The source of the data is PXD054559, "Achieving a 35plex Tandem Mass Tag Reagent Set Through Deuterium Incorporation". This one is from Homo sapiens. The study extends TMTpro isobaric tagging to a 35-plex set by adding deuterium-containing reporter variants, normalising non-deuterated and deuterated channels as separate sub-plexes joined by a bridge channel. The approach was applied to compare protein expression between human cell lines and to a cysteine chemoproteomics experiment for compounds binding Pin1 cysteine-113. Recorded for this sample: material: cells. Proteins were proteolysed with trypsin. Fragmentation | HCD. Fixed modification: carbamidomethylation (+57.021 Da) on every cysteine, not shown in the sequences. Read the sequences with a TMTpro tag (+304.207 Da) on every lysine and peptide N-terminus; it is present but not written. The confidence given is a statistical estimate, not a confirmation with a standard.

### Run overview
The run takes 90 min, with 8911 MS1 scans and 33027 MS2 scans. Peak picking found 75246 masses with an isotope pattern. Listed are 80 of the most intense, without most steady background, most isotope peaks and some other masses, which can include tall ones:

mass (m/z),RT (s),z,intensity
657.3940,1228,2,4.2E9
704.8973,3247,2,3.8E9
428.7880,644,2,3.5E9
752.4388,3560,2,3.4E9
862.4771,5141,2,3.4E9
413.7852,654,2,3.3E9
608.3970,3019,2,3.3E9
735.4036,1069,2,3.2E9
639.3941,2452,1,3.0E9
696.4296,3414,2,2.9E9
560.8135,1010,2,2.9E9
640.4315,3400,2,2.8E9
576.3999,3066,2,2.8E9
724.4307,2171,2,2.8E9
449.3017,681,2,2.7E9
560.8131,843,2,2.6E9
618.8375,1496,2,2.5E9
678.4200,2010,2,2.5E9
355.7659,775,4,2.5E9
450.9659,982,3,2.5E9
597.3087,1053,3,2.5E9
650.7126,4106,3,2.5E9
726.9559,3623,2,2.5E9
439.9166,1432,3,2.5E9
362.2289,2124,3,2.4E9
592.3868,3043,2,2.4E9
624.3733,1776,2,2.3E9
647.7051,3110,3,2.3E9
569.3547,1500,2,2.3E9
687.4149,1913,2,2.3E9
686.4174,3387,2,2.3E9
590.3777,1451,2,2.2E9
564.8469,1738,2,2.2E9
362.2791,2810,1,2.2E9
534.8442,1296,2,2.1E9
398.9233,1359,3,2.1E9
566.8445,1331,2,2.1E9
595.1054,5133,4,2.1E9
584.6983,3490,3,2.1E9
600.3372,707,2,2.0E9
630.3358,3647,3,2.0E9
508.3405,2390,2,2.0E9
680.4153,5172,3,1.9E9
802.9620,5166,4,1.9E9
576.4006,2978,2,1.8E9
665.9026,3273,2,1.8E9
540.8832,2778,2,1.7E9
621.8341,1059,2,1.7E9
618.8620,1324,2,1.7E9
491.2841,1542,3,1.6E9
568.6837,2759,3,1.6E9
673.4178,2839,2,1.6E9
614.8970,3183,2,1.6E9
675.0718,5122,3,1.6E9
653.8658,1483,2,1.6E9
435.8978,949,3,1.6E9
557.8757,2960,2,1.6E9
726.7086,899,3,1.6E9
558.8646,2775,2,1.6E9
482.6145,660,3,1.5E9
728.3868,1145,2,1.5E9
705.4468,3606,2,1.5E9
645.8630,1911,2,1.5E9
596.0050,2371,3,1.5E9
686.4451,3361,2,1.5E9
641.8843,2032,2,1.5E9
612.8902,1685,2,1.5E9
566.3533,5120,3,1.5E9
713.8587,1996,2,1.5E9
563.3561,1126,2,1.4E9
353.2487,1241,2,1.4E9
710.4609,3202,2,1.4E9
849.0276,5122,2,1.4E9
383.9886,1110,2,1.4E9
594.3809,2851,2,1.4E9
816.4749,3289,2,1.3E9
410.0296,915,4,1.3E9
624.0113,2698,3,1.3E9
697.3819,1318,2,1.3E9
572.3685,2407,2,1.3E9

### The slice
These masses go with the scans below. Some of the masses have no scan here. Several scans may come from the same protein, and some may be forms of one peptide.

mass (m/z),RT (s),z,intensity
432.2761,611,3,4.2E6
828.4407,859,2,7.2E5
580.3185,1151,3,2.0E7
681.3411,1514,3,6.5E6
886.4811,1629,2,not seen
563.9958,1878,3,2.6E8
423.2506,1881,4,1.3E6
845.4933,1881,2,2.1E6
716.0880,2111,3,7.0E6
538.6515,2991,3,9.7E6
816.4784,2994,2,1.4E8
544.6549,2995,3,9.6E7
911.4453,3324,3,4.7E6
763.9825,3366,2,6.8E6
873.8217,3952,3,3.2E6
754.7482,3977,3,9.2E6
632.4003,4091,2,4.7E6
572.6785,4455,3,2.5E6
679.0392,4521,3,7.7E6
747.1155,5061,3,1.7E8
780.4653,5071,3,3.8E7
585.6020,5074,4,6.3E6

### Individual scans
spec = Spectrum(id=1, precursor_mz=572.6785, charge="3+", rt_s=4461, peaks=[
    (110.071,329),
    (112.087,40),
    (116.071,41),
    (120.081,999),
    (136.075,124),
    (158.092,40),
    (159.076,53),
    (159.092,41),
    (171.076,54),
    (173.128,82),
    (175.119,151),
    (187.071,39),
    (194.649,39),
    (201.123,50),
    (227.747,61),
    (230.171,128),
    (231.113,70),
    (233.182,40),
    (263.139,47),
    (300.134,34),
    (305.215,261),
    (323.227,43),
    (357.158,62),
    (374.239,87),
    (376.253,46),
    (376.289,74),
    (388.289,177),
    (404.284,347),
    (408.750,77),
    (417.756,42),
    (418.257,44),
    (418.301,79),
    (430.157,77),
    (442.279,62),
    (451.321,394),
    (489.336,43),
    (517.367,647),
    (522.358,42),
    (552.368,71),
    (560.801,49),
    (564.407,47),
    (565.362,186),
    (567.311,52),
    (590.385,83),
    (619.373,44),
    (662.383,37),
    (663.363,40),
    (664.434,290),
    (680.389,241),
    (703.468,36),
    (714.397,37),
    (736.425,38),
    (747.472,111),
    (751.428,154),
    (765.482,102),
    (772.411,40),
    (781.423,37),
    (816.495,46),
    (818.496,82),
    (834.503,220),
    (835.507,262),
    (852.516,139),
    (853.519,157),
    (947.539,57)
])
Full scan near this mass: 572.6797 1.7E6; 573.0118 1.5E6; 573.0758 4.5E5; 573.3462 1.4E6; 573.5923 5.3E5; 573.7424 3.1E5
Call: VLFTSLADNK
Certainty: 99%
Protein: Nesprin-1 (SYNE1, Q8NF91)
Peak labels:
120.081,immonium F
159.076,int. AD-28
173.128,int. SL-28
187.071,int. AD
201.123,int. SL
305.215,intact tag
376.289,a1
404.284,b1
451.321,y1
517.367,b2
565.362,y2
662.383,y3-18
663.363,y3-17
664.434,b3
680.389,y3
747.472,b4-18
751.428,y4
765.482,b4
834.503,b5-18
852.516,b5

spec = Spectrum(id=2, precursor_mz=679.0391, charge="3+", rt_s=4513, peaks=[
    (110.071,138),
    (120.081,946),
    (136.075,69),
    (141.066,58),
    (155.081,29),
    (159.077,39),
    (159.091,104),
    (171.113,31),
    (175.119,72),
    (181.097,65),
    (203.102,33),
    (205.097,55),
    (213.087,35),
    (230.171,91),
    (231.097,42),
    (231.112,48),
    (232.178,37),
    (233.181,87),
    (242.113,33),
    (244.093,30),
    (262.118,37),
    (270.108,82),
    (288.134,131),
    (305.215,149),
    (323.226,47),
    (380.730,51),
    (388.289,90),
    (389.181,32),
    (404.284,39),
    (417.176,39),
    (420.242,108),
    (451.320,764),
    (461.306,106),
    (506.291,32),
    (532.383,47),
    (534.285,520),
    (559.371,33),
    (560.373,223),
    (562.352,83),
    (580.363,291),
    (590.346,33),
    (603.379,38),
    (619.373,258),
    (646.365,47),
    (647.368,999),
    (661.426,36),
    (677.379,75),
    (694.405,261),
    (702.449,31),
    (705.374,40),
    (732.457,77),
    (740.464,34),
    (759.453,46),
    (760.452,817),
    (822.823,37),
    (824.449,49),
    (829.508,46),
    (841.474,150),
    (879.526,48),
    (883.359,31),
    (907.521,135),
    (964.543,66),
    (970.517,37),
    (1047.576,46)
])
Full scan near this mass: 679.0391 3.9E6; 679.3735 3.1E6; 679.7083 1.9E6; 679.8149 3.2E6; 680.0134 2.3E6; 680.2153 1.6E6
Call: DNILFGTEFNEK
Certainty: 99%
Protein: ATP-binding cassette sub-family C member 2 (ABCC2, Q92887)
Peak labels:
120.081,immonium F
141.066,int. GT-18
159.077,int. GT
203.102,int. TE-28
205.097,int. FG
213.087,int. TE-18
231.097,int. TE
244.093,int. NE
262.118,int. FN
305.215,intact tag
420.242,b1
451.320,y1
506.291,a2
534.285,b2
562.352,y2-18
580.363,y2
619.373,a3
647.368,b3
677.379,y3-17
694.405,y3
732.457,a4
760.452,b4
824.449,y4-17
841.474,y4
879.526,a5
907.521,b5
964.543,b6
970.517,y5
1047.576,b7-18

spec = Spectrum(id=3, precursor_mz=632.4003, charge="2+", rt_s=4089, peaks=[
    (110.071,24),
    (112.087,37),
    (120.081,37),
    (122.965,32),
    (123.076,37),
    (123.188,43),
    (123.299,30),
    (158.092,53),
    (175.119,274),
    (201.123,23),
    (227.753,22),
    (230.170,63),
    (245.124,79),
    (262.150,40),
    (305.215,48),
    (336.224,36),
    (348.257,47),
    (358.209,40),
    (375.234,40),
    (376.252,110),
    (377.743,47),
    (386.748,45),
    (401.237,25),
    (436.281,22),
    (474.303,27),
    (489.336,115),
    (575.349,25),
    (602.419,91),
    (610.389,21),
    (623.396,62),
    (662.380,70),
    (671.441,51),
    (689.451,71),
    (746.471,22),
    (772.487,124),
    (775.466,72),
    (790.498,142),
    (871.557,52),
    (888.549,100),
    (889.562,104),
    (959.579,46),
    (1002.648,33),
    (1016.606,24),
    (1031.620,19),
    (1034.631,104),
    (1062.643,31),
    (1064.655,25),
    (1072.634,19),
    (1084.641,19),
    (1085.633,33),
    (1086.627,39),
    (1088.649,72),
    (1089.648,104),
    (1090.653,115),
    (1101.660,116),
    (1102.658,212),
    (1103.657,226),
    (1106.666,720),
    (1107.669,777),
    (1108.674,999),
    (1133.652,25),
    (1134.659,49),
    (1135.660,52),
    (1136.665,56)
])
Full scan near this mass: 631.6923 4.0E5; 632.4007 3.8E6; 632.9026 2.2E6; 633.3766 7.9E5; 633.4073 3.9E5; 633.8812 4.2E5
Call: ALLSTVLSR
Certainty: 99%
Protein: BCL-6 corepressor-like protein 1 (BCORL1, Q5H9F3)
Peak labels:
112.087,immonium R-17
158.092,y1-17
175.119,y1
245.124,y2-17
262.150,y2
305.215,intact tag
348.257,a1
358.209,y3-17
375.234,y3
376.252,b1
401.237,int. LSTV
474.303,y4
489.336,b2
575.349,y5
602.419,b3
623.396,precursor-18(2+)
662.380,y6
671.441,b4-18
689.451,b4
772.487,b5-18
775.466,y7
790.498,b5
871.557,b6-18
888.549,y8
889.562,b6
1002.648,b7

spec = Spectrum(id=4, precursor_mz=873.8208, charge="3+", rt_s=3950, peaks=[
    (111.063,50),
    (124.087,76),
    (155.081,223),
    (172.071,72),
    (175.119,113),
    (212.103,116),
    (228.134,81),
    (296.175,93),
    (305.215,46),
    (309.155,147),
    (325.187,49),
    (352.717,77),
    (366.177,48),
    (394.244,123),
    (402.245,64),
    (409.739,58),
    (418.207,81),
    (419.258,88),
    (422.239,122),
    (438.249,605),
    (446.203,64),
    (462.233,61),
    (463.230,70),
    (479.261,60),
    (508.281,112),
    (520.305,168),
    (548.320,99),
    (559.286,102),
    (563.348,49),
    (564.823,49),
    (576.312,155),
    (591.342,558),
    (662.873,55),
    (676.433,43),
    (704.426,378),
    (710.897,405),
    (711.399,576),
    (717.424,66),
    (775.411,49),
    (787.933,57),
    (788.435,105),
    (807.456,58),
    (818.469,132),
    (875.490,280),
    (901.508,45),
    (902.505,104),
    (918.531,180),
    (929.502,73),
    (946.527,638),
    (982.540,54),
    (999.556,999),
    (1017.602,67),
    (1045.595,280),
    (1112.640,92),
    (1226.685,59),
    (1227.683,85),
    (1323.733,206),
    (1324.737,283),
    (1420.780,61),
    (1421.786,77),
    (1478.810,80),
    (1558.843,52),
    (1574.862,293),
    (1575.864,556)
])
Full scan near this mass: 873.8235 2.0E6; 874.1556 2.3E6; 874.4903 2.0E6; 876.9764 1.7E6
Call: NTALNGAVPGPPNLPGQTTIQVR
Certainty: 99%
Protein: RNA-binding protein MEX3B (MEX3B, Q6ZN04)
Peak labels:
155.081,int. PG
172.071,int. NG
175.119,y1
212.103,int. PN
228.134,int. LN
305.215,intact tag
309.155,int. PPN
325.187,int. PNL
366.177,int. GPPN
402.245,y3
419.258,b1
422.239,int. PPNL
463.230,int. PGPPN
479.261,int. PNLPG
520.305,b2
563.348,a3
576.312,int. PGPPNL
591.342,b3
676.433,a4
704.426,b4
710.897,y13(2+)
711.399,y13(2+) M+1
717.424,y6
787.933,y15(2+)
788.435,y15(2+) M+1
818.469,b5
875.490,b6
902.505,y8
918.531,a7
929.502,b7-17
946.527,b7
999.556,y9
1017.602,a8
1045.595,b8
1112.640,y10
1226.685,y11
1227.683,y11 M+1
1323.733,y12
1324.737,y12 M+1
1420.780,y13
1421.786,y13 M+1
1574.862,y15
1575.864,y15 M+1

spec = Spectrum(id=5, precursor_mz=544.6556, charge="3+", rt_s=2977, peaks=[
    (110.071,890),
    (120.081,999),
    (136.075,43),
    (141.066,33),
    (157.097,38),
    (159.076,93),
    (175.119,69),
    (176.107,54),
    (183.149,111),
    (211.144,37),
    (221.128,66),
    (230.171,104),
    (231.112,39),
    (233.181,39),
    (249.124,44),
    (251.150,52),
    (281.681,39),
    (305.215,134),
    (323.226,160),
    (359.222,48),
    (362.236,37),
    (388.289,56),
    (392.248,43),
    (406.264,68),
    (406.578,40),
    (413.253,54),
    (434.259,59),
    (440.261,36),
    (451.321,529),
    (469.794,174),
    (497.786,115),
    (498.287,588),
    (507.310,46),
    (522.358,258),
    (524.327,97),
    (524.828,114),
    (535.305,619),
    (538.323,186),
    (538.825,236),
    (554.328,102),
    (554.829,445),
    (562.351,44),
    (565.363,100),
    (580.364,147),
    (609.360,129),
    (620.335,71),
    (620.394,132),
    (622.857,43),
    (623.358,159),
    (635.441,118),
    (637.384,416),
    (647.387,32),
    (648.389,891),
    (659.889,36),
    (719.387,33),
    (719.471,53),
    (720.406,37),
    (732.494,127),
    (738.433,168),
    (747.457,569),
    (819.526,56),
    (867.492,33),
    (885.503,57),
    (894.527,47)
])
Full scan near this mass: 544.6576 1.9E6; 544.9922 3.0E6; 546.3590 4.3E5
Call: TEIVFTGEK
Certainty: 99%
Protein: Vigilin (HDLBP, Q00341)
Peak labels:
120.081,immonium F
141.066,int. TG-18
159.076,int. TG
221.128,int. FT-28
231.112,int. FT-18
249.124,int. FT
281.681,y2-18(2+)
305.215,intact tag
406.264,b1
451.321,y1
507.310,a2
535.305,b2
562.351,y2-18
580.364,y2
620.394,a3
637.384,y3
648.389,b3
738.433,y4
747.457,b4
867.492,y5-18
885.503,y5
894.527,b5

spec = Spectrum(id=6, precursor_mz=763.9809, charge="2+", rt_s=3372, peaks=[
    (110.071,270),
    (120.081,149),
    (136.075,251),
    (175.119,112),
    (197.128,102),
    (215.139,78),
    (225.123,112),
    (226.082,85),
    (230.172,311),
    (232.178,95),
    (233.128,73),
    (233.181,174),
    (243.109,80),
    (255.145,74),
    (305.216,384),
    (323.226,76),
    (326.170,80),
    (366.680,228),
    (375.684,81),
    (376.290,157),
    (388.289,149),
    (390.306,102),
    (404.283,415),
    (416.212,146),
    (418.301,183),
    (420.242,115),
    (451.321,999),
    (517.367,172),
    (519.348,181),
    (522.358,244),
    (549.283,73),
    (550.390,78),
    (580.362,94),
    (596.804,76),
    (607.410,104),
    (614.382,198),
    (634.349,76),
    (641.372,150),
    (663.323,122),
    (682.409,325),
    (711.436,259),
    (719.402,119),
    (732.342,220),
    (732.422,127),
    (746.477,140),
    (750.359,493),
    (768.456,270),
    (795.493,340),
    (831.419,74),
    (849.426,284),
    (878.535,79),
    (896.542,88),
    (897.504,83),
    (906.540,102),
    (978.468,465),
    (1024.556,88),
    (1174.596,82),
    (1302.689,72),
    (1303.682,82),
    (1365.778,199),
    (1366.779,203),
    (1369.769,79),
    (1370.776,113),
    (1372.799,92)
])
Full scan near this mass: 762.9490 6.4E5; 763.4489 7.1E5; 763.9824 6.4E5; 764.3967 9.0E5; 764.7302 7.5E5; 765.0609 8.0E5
Call: VIFQNVAK
Certainty: 80%
Protein: Tax1-binding protein 1 (TAX1BP1, Q86VP1), if the peptide is right
Peak labels:
120.081,immonium F
305.216,intact tag
376.290,a1
404.283,b1
451.321,y1
517.367,b2
522.358,y2
906.540,b5

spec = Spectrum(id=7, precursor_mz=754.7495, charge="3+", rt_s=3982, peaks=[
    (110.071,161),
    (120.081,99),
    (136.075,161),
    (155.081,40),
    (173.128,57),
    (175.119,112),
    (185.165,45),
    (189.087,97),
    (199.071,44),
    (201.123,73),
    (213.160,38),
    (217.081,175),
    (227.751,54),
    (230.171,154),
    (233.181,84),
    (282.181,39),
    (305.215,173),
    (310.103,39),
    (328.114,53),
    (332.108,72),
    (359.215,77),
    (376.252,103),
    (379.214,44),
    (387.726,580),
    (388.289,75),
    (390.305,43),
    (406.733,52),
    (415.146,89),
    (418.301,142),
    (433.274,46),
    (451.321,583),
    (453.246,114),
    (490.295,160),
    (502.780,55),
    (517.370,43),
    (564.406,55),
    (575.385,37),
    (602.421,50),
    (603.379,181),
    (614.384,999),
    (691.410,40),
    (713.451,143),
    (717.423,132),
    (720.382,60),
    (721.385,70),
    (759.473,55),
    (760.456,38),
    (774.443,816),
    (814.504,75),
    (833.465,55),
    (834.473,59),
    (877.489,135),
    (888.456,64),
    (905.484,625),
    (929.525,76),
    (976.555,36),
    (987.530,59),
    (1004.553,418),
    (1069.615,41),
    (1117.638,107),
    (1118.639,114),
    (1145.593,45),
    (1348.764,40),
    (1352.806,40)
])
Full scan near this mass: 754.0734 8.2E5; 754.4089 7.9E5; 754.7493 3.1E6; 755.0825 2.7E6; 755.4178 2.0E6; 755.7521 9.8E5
Call: ANLNGMVISEDTVYK
Certainty: 99%
Protein: WD repeat-containing protein 76 (WDR76, Q9H967)
Peak labels:
136.075,immonium Y
173.128,int. IS-28
185.165,int. VI-28
189.087,int. SE-28
199.071,int. SE-18
201.123,int. IS
213.160,int. VI
217.081,int. SE
305.215,intact tag
332.108,int. SED
376.252,b1
451.321,y1
490.295,b2
575.385,a3
603.379,b3
614.384,y2
713.451,y3
717.423,b4
774.443,b5
814.504,y4
877.489,a6
888.456,b6-17
905.484,b6
929.525,y5
976.555,a7
987.530,b7-17
1004.553,b7
1117.638,b8
1118.639,b8 M+1
1145.593,y7

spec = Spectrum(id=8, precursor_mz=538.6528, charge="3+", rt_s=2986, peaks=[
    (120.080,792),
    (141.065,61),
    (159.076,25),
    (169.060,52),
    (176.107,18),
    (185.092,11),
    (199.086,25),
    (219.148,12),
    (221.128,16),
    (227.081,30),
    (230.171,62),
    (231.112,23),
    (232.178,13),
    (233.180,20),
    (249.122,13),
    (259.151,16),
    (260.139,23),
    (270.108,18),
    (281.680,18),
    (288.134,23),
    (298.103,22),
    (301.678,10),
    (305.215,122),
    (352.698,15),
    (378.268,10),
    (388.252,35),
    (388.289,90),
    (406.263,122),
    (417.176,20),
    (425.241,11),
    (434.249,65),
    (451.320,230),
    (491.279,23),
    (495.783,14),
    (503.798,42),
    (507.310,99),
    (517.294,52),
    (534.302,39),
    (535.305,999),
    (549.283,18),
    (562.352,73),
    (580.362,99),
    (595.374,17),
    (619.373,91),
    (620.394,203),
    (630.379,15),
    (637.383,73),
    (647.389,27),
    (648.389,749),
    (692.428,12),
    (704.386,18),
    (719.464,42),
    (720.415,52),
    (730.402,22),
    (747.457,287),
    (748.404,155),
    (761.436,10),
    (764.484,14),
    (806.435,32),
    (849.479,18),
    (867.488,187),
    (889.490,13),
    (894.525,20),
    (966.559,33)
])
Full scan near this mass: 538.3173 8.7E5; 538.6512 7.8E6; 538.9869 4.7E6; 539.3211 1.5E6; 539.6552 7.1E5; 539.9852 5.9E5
Call: unidentified

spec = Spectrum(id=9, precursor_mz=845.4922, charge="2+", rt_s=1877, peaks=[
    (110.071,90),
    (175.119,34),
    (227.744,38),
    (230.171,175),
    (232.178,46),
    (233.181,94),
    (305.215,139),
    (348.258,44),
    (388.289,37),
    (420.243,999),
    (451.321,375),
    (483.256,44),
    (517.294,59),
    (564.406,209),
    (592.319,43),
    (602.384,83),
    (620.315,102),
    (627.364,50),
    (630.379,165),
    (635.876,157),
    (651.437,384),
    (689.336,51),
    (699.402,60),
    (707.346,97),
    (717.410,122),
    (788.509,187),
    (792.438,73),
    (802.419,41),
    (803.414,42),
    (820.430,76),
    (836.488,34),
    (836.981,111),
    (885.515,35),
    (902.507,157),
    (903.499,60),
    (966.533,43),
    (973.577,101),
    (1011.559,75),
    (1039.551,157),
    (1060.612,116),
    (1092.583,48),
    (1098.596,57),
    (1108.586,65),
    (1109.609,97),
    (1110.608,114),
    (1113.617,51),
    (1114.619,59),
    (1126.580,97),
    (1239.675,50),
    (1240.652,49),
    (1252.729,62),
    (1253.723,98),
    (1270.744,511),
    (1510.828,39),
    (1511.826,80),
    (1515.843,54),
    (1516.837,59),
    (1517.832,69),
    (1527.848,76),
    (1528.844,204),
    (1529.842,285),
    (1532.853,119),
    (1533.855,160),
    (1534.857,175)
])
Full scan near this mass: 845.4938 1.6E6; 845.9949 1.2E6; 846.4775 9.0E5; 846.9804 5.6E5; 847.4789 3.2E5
Call: DPLSANHSLK
Certainty: 99%
Protein: Serine/threonine-protein kinase PAK 2 (PAK2, Q13177)
Peak labels:
110.071,immonium H
305.215,intact tag
420.243,b1
451.321,y1
483.256,int. PLSAN
517.294,b2
564.406,y2
602.384,a3
620.315,int. PLSANH
627.364,y9-17(2+)
630.379,b3
635.876,y9(2+)
651.437,y3
699.402,b4-18
717.410,b4
836.488,precursor-18(2+)
836.981,precursor-17(2+)
885.515,y5-17
973.577,y6
1011.559,a7
1039.551,b7
1060.612,y7
1126.580,b8
1239.675,b9
1252.729,y9-18
1253.723,y9-17
1270.744,y9

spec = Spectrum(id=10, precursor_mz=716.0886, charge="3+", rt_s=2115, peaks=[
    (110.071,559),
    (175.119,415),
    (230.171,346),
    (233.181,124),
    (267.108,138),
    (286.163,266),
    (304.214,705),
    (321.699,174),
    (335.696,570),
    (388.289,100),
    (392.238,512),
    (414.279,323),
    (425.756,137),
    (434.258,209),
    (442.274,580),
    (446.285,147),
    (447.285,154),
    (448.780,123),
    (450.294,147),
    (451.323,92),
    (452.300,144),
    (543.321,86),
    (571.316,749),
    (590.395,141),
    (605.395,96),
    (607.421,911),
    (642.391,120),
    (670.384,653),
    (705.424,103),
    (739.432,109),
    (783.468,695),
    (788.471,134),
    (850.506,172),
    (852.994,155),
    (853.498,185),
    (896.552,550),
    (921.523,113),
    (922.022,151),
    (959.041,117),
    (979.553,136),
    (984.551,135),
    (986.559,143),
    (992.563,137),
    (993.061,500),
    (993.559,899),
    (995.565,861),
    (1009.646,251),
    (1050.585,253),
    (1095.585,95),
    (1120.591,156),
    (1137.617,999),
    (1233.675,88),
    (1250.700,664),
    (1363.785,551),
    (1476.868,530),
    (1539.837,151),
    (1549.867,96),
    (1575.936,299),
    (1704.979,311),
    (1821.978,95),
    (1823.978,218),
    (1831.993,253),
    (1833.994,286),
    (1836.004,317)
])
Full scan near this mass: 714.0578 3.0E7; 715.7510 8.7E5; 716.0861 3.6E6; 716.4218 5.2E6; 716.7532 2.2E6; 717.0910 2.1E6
Call: HEVLLISAEQDKR
Certainty: 99%
Protein: Vigilin (HDLBP, Q00341)
Peak labels:
110.071,immonium H
175.119,y1
286.163,b2(2+)
304.214,y2(2+)
335.696,b3(2+)
392.238,b4(2+)
414.279,a1
425.756,y4(2+)
442.274,b1
448.780,b5(2+)
543.321,a2
571.316,b2
590.395,y2-17
607.421,y2
642.391,a3
670.384,b3
705.424,y3-17
783.468,b4
788.471,y11(2+)
850.506,y4
852.994,y12(2+)
853.498,y12(2+) M+1
896.552,b5
979.553,y5
1009.646,b6
1050.585,y6
1120.591,y7-17
1137.617,y7
1233.675,y8-17
1250.700,y8
1363.785,y9
1476.868,y10
1539.837,b11
1575.936,y11
1704.979,y12

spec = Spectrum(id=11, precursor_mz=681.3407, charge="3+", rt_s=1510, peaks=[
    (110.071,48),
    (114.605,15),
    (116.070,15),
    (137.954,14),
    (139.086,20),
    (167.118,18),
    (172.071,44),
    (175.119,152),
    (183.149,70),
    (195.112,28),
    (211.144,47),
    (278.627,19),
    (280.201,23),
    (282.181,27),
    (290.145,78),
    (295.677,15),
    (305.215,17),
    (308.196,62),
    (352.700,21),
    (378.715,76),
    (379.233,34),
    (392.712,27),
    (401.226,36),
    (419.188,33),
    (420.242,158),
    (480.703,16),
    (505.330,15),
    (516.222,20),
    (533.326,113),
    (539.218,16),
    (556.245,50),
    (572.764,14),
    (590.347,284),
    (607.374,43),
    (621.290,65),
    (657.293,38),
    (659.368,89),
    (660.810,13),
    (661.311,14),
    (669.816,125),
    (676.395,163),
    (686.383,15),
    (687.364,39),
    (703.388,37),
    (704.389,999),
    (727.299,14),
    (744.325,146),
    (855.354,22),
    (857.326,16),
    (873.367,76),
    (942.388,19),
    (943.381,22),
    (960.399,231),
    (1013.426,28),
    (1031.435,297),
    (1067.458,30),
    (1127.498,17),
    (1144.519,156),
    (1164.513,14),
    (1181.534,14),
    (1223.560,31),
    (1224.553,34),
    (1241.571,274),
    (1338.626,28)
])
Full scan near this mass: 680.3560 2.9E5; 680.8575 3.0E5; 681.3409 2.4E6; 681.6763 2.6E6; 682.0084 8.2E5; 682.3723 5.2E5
Call: DLGNPPLASESTHEDR
Certainty: 99%
Protein: Checkpoint protein HUS1 (HUS1, O60921)
Peak labels:
110.071,immonium H
167.118,int. PP-28
172.071,int. GN
175.119,y1
183.149,int. PL-28
195.112,int. PP
211.144,int. PL
278.627,y4(2+)
282.181,int. PLA
290.145,y2
305.215,intact tag
308.196,int. PPL
379.233,int. PPLA
419.188,y3
420.242,b1
480.703,y8(2+)
505.330,a2
516.222,y9(2+)
533.326,b2
539.218,y4-17
556.245,y4
572.764,y10(2+)
590.347,b3
621.290,y11(2+)
657.293,y5
660.810,y12-18(2+)
661.311,y12-18(2+) M+1
669.816,y12(2+)
676.395,a4
686.383,b4-18
687.364,b4-17
704.389,b4
727.299,y6-17
744.325,y6
855.354,y7-18
873.367,y7
942.388,y8-18
943.381,y8-17
960.399,y8
1013.426,y9-18
1031.435,y9
1127.498,y10-17
1144.519,y10
1223.560,y11-18
1224.553,y11-17
1241.571,y11
1338.626,y12

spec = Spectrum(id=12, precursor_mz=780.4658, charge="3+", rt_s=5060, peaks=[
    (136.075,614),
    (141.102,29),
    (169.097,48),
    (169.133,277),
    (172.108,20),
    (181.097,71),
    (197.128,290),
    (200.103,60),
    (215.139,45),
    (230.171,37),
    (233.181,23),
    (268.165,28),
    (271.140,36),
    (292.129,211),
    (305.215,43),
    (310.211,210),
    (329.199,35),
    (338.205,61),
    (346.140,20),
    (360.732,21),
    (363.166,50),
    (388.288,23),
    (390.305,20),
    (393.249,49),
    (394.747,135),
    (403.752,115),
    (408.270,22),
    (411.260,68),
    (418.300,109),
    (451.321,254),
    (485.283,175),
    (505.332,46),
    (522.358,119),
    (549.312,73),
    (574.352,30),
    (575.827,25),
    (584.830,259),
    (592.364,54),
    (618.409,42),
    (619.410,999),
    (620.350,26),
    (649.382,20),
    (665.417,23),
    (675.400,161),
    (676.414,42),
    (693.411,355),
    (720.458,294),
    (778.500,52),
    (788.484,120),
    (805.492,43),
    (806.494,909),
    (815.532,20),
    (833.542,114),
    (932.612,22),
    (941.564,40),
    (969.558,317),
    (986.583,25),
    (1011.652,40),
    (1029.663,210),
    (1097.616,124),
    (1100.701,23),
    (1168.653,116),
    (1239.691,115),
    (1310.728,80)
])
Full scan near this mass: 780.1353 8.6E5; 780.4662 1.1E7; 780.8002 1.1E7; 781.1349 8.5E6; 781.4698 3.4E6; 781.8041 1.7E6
Call: ISSTLYQAAAPVLTPAK
Certainty: 99%
Protein: Dolichyl-diphosphooligosaccharide--protein glycosyltransferase subunit KCP2 (KRTCAP2, Q8N6L1)
Peak labels:
136.075,immonium Y
141.102,int. AP-28
169.097,int. AP
169.133,int. PV-28
172.108,int. QA-28
197.128,int. PV
200.103,int. QA
215.139,int. TL
268.165,int. APV
271.140,int. QAA
292.129,int. YQ
305.215,intact tag
310.211,y3(2+)
360.732,y4(2+)
363.166,int. YQA
390.305,a1
408.270,y5-18(2+)
411.260,int. PVLT
418.300,b1
451.321,y1
505.332,b2
522.358,y2
574.352,b3-18
592.364,b3
619.410,y3
665.417,a4
675.400,b4-18
693.411,b4
720.458,y4
778.500,a5
788.484,b5-18
806.494,b5
815.532,y5-18
833.542,y5
932.612,y6
941.564,a6
969.558,b6
1011.652,y7-18
1029.663,y7
1097.616,b7
1100.701,y8
1168.653,b8
1239.691,b9
1310.728,b10

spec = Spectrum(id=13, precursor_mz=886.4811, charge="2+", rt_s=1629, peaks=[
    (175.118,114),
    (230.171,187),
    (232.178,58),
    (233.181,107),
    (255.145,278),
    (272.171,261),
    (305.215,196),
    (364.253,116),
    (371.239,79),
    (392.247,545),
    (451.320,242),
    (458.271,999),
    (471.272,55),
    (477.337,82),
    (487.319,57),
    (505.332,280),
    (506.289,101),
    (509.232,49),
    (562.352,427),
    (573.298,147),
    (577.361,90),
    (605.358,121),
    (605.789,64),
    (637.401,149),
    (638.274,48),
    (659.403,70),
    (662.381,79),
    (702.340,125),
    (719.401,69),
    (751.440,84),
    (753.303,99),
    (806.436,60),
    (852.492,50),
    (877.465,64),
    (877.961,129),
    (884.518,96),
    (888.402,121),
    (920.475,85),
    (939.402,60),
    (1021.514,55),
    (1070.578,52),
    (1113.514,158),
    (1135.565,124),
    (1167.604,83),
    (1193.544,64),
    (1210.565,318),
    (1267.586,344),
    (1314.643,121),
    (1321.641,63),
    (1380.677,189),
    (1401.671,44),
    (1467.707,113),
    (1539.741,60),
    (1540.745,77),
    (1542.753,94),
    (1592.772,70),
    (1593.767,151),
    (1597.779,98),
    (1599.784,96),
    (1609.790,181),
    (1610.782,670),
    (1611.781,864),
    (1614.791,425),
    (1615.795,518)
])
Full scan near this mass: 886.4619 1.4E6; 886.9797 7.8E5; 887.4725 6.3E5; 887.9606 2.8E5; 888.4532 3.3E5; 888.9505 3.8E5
Call: SGGVGGSNTNWK
Certainty: 99%
Protein: Replication protein A 70 kDa DNA-binding subunit (RPA1, P27694)
Peak labels:
305.215,intact tag
364.253,a1
392.247,b1
451.320,y1
506.289,b3
577.361,a4
605.358,b4
637.401,y2
662.381,b5
719.401,b6
751.440,y3
806.436,b7
852.492,y4
877.465,precursor-18(2+)
877.961,precursor-17(2+)
920.475,b8
1021.514,b9
1135.565,b10
1167.604,y8
1321.641,b11
Probably co-isolated: SLGPPQGEEDSVPR [z=2] - y1 175.118, y2 272.171, y3 371.239, y4 458.271, b2 505.332, b3 562.352, y5 573.298, b4 659.403, y6 702.340, b6 884.518, y8 888.402, b8 1070.578, y10 1113.514, y11 1210.565, y12 1267.586, b10 1314.643, y13 1380.677

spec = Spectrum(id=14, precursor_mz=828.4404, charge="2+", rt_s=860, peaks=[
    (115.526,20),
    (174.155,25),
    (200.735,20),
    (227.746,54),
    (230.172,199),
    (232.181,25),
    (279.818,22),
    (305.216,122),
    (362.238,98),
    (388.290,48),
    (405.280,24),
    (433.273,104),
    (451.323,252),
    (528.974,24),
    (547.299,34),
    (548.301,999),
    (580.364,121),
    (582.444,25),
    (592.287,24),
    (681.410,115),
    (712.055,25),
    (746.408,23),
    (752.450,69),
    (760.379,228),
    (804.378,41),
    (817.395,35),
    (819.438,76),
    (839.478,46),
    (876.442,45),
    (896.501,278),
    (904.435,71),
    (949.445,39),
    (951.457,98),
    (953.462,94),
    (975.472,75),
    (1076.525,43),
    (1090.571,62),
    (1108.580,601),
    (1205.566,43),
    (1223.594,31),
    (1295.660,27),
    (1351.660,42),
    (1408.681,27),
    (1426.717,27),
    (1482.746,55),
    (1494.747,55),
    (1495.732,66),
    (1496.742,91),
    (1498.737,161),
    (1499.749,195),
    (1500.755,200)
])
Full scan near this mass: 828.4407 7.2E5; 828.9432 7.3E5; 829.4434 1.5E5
Call: GADPDGSATEK
Certainty: 99%
Protein: BCL-6 corepressor-like protein 1 (BCORL1, Q5H9F3)
Peak labels:
305.216,intact tag
362.238,b1
405.280,a2
433.273,b2
451.323,y1
548.301,b3
580.364,y2
681.410,y3
752.450,y4
760.379,b5
817.395,b6
819.438,precursor-18(2+)
839.478,y5
876.442,a7
896.501,y6
904.435,b7
975.472,b8
1076.525,b9
1090.571,y8-18
1108.580,y8
1205.566,b10
1223.594,y9

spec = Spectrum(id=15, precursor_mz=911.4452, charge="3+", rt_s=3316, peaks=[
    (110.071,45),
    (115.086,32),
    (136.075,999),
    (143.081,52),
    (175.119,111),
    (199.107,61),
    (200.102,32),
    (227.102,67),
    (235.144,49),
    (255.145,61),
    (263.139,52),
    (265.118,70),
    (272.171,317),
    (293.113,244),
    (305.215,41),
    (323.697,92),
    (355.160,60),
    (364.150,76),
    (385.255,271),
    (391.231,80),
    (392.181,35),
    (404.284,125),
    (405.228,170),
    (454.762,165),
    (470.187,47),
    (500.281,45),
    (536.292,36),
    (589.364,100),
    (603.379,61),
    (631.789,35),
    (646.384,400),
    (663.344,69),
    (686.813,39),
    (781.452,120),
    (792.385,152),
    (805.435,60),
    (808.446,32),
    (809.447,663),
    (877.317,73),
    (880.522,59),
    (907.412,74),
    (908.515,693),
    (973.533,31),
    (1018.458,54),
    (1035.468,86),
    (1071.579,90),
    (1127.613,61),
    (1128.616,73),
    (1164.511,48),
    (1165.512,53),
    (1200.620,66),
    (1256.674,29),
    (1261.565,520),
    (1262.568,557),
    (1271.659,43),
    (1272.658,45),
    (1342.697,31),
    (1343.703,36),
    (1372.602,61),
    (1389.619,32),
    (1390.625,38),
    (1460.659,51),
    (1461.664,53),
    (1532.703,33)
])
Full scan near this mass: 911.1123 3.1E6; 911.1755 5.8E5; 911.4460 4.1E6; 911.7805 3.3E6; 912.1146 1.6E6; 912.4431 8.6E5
Call: VGQGYVYEAAQPEQDEYDIPR with an M+1 precursor
Certainty: 99%
Protein: Breast cancer anti-estrogen resistance protein 1 (BCAR1, P56945)
Peak labels:
115.086,int. AA-28
136.075,immonium Y
143.081,int. AA
175.119,y1
199.107,int. PE-28
200.102,int. AQ
227.102,int. PE
235.144,int. YV-28
255.145,y2-17
263.139,int. YV
265.118,int. YE-28
272.171,y2
293.113,int. YE
305.215,intact tag
355.160,int. QPE
364.150,int. YEA
385.255,y3
392.181,int. VYE
404.284,b1
470.187,int. PEQD
500.281,y4
589.364,b3
646.384,b4
663.344,y5
781.452,a5
792.385,y6
809.447,b5
880.522,a6
907.412,y7
908.515,b6
1018.458,y8-17
1035.468,y8
1071.579,b7
1164.511,y9
1165.512,y9 M+1
1200.620,b8
1261.565,y10
1262.568,y10 M+1
1271.659,b9
1272.658,b9 M+1
1342.697,b10
1343.703,b10 M+1
1372.602,y11-17
1389.619,y11
1390.625,y11 M+1
1460.659,y12
1461.664,y12 M+1

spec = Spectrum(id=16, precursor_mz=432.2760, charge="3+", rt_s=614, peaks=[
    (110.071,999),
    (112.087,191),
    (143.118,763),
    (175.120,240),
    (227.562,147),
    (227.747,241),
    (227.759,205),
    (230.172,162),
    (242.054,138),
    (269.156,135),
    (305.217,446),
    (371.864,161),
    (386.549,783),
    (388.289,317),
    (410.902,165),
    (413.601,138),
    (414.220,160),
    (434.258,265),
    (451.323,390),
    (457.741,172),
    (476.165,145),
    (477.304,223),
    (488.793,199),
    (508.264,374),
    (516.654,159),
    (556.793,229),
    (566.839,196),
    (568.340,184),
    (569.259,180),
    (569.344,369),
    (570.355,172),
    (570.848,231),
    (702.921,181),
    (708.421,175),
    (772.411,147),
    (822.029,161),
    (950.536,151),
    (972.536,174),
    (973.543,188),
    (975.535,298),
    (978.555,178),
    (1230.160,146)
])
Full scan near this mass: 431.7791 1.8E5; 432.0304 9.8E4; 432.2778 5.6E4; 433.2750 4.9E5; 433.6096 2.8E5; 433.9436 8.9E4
Call: no reliable match

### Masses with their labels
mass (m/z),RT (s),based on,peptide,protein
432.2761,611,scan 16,unknown,-
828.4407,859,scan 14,GADPDGSATEK,BCORL1
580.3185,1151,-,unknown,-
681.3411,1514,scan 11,DLGNPPLASESTHEDR,HUS1
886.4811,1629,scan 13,SGGVGGSNTNWK,RPA1
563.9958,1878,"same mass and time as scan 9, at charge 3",DPLSANHSLK,PAK2
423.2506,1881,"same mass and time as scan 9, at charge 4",DPLSANHSLK,PAK2
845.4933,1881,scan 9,DPLSANHSLK,PAK2
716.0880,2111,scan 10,HEVLLISAEQDKR,HDLBP
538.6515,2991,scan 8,unknown,-
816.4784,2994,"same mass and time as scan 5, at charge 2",TEIVFTGEK,HDLBP
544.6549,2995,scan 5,TEIVFTGEK,HDLBP
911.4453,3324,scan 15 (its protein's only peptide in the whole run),VGQGYVYEAAQPEQDEYDIPR with an M+1 precursor,BCAR1 (rests on one peptide)
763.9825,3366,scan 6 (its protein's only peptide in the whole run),VIFQNVAK (uncertain),"TAX1BP1, if the peptide is right (rests on one peptide)"
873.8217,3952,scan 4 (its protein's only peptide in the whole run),NTALNGAVPGPPNLPGQTTIQVR,MEX3B (rests on one peptide)
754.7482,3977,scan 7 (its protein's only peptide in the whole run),ANLNGMVISEDTVYK,WDR76 (rests on one peptide)
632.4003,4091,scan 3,ALLSTVLSR,BCORL1
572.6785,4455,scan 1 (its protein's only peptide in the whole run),VLFTSLADNK,SYNE1 (rests on one peptide)
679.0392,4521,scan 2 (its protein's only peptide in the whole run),DNILFGTEFNEK,ABCC2 (rests on one peptide)
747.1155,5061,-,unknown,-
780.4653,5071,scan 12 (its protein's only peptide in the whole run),ISSTLYQAAAPVLTPAK,KRTCAP2 (rests on one peptide)
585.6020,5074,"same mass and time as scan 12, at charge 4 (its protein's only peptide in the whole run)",ISSTLYQAAAPVLTPAK,KRTCAP2 (rests on one peptide)

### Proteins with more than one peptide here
- Scans 3 and 14: 2 peptides of BCL-6 corepressor-like protein 1 (BCORL1, Q5H9F3). These scans cover residues 73-83 and 656-664 of its 1785 residues.
- Scans 5 and 10: 2 peptides of Vigilin (HDLBP, Q00341). These scans cover residues 210-222 and 266-274 of its 1268 residues.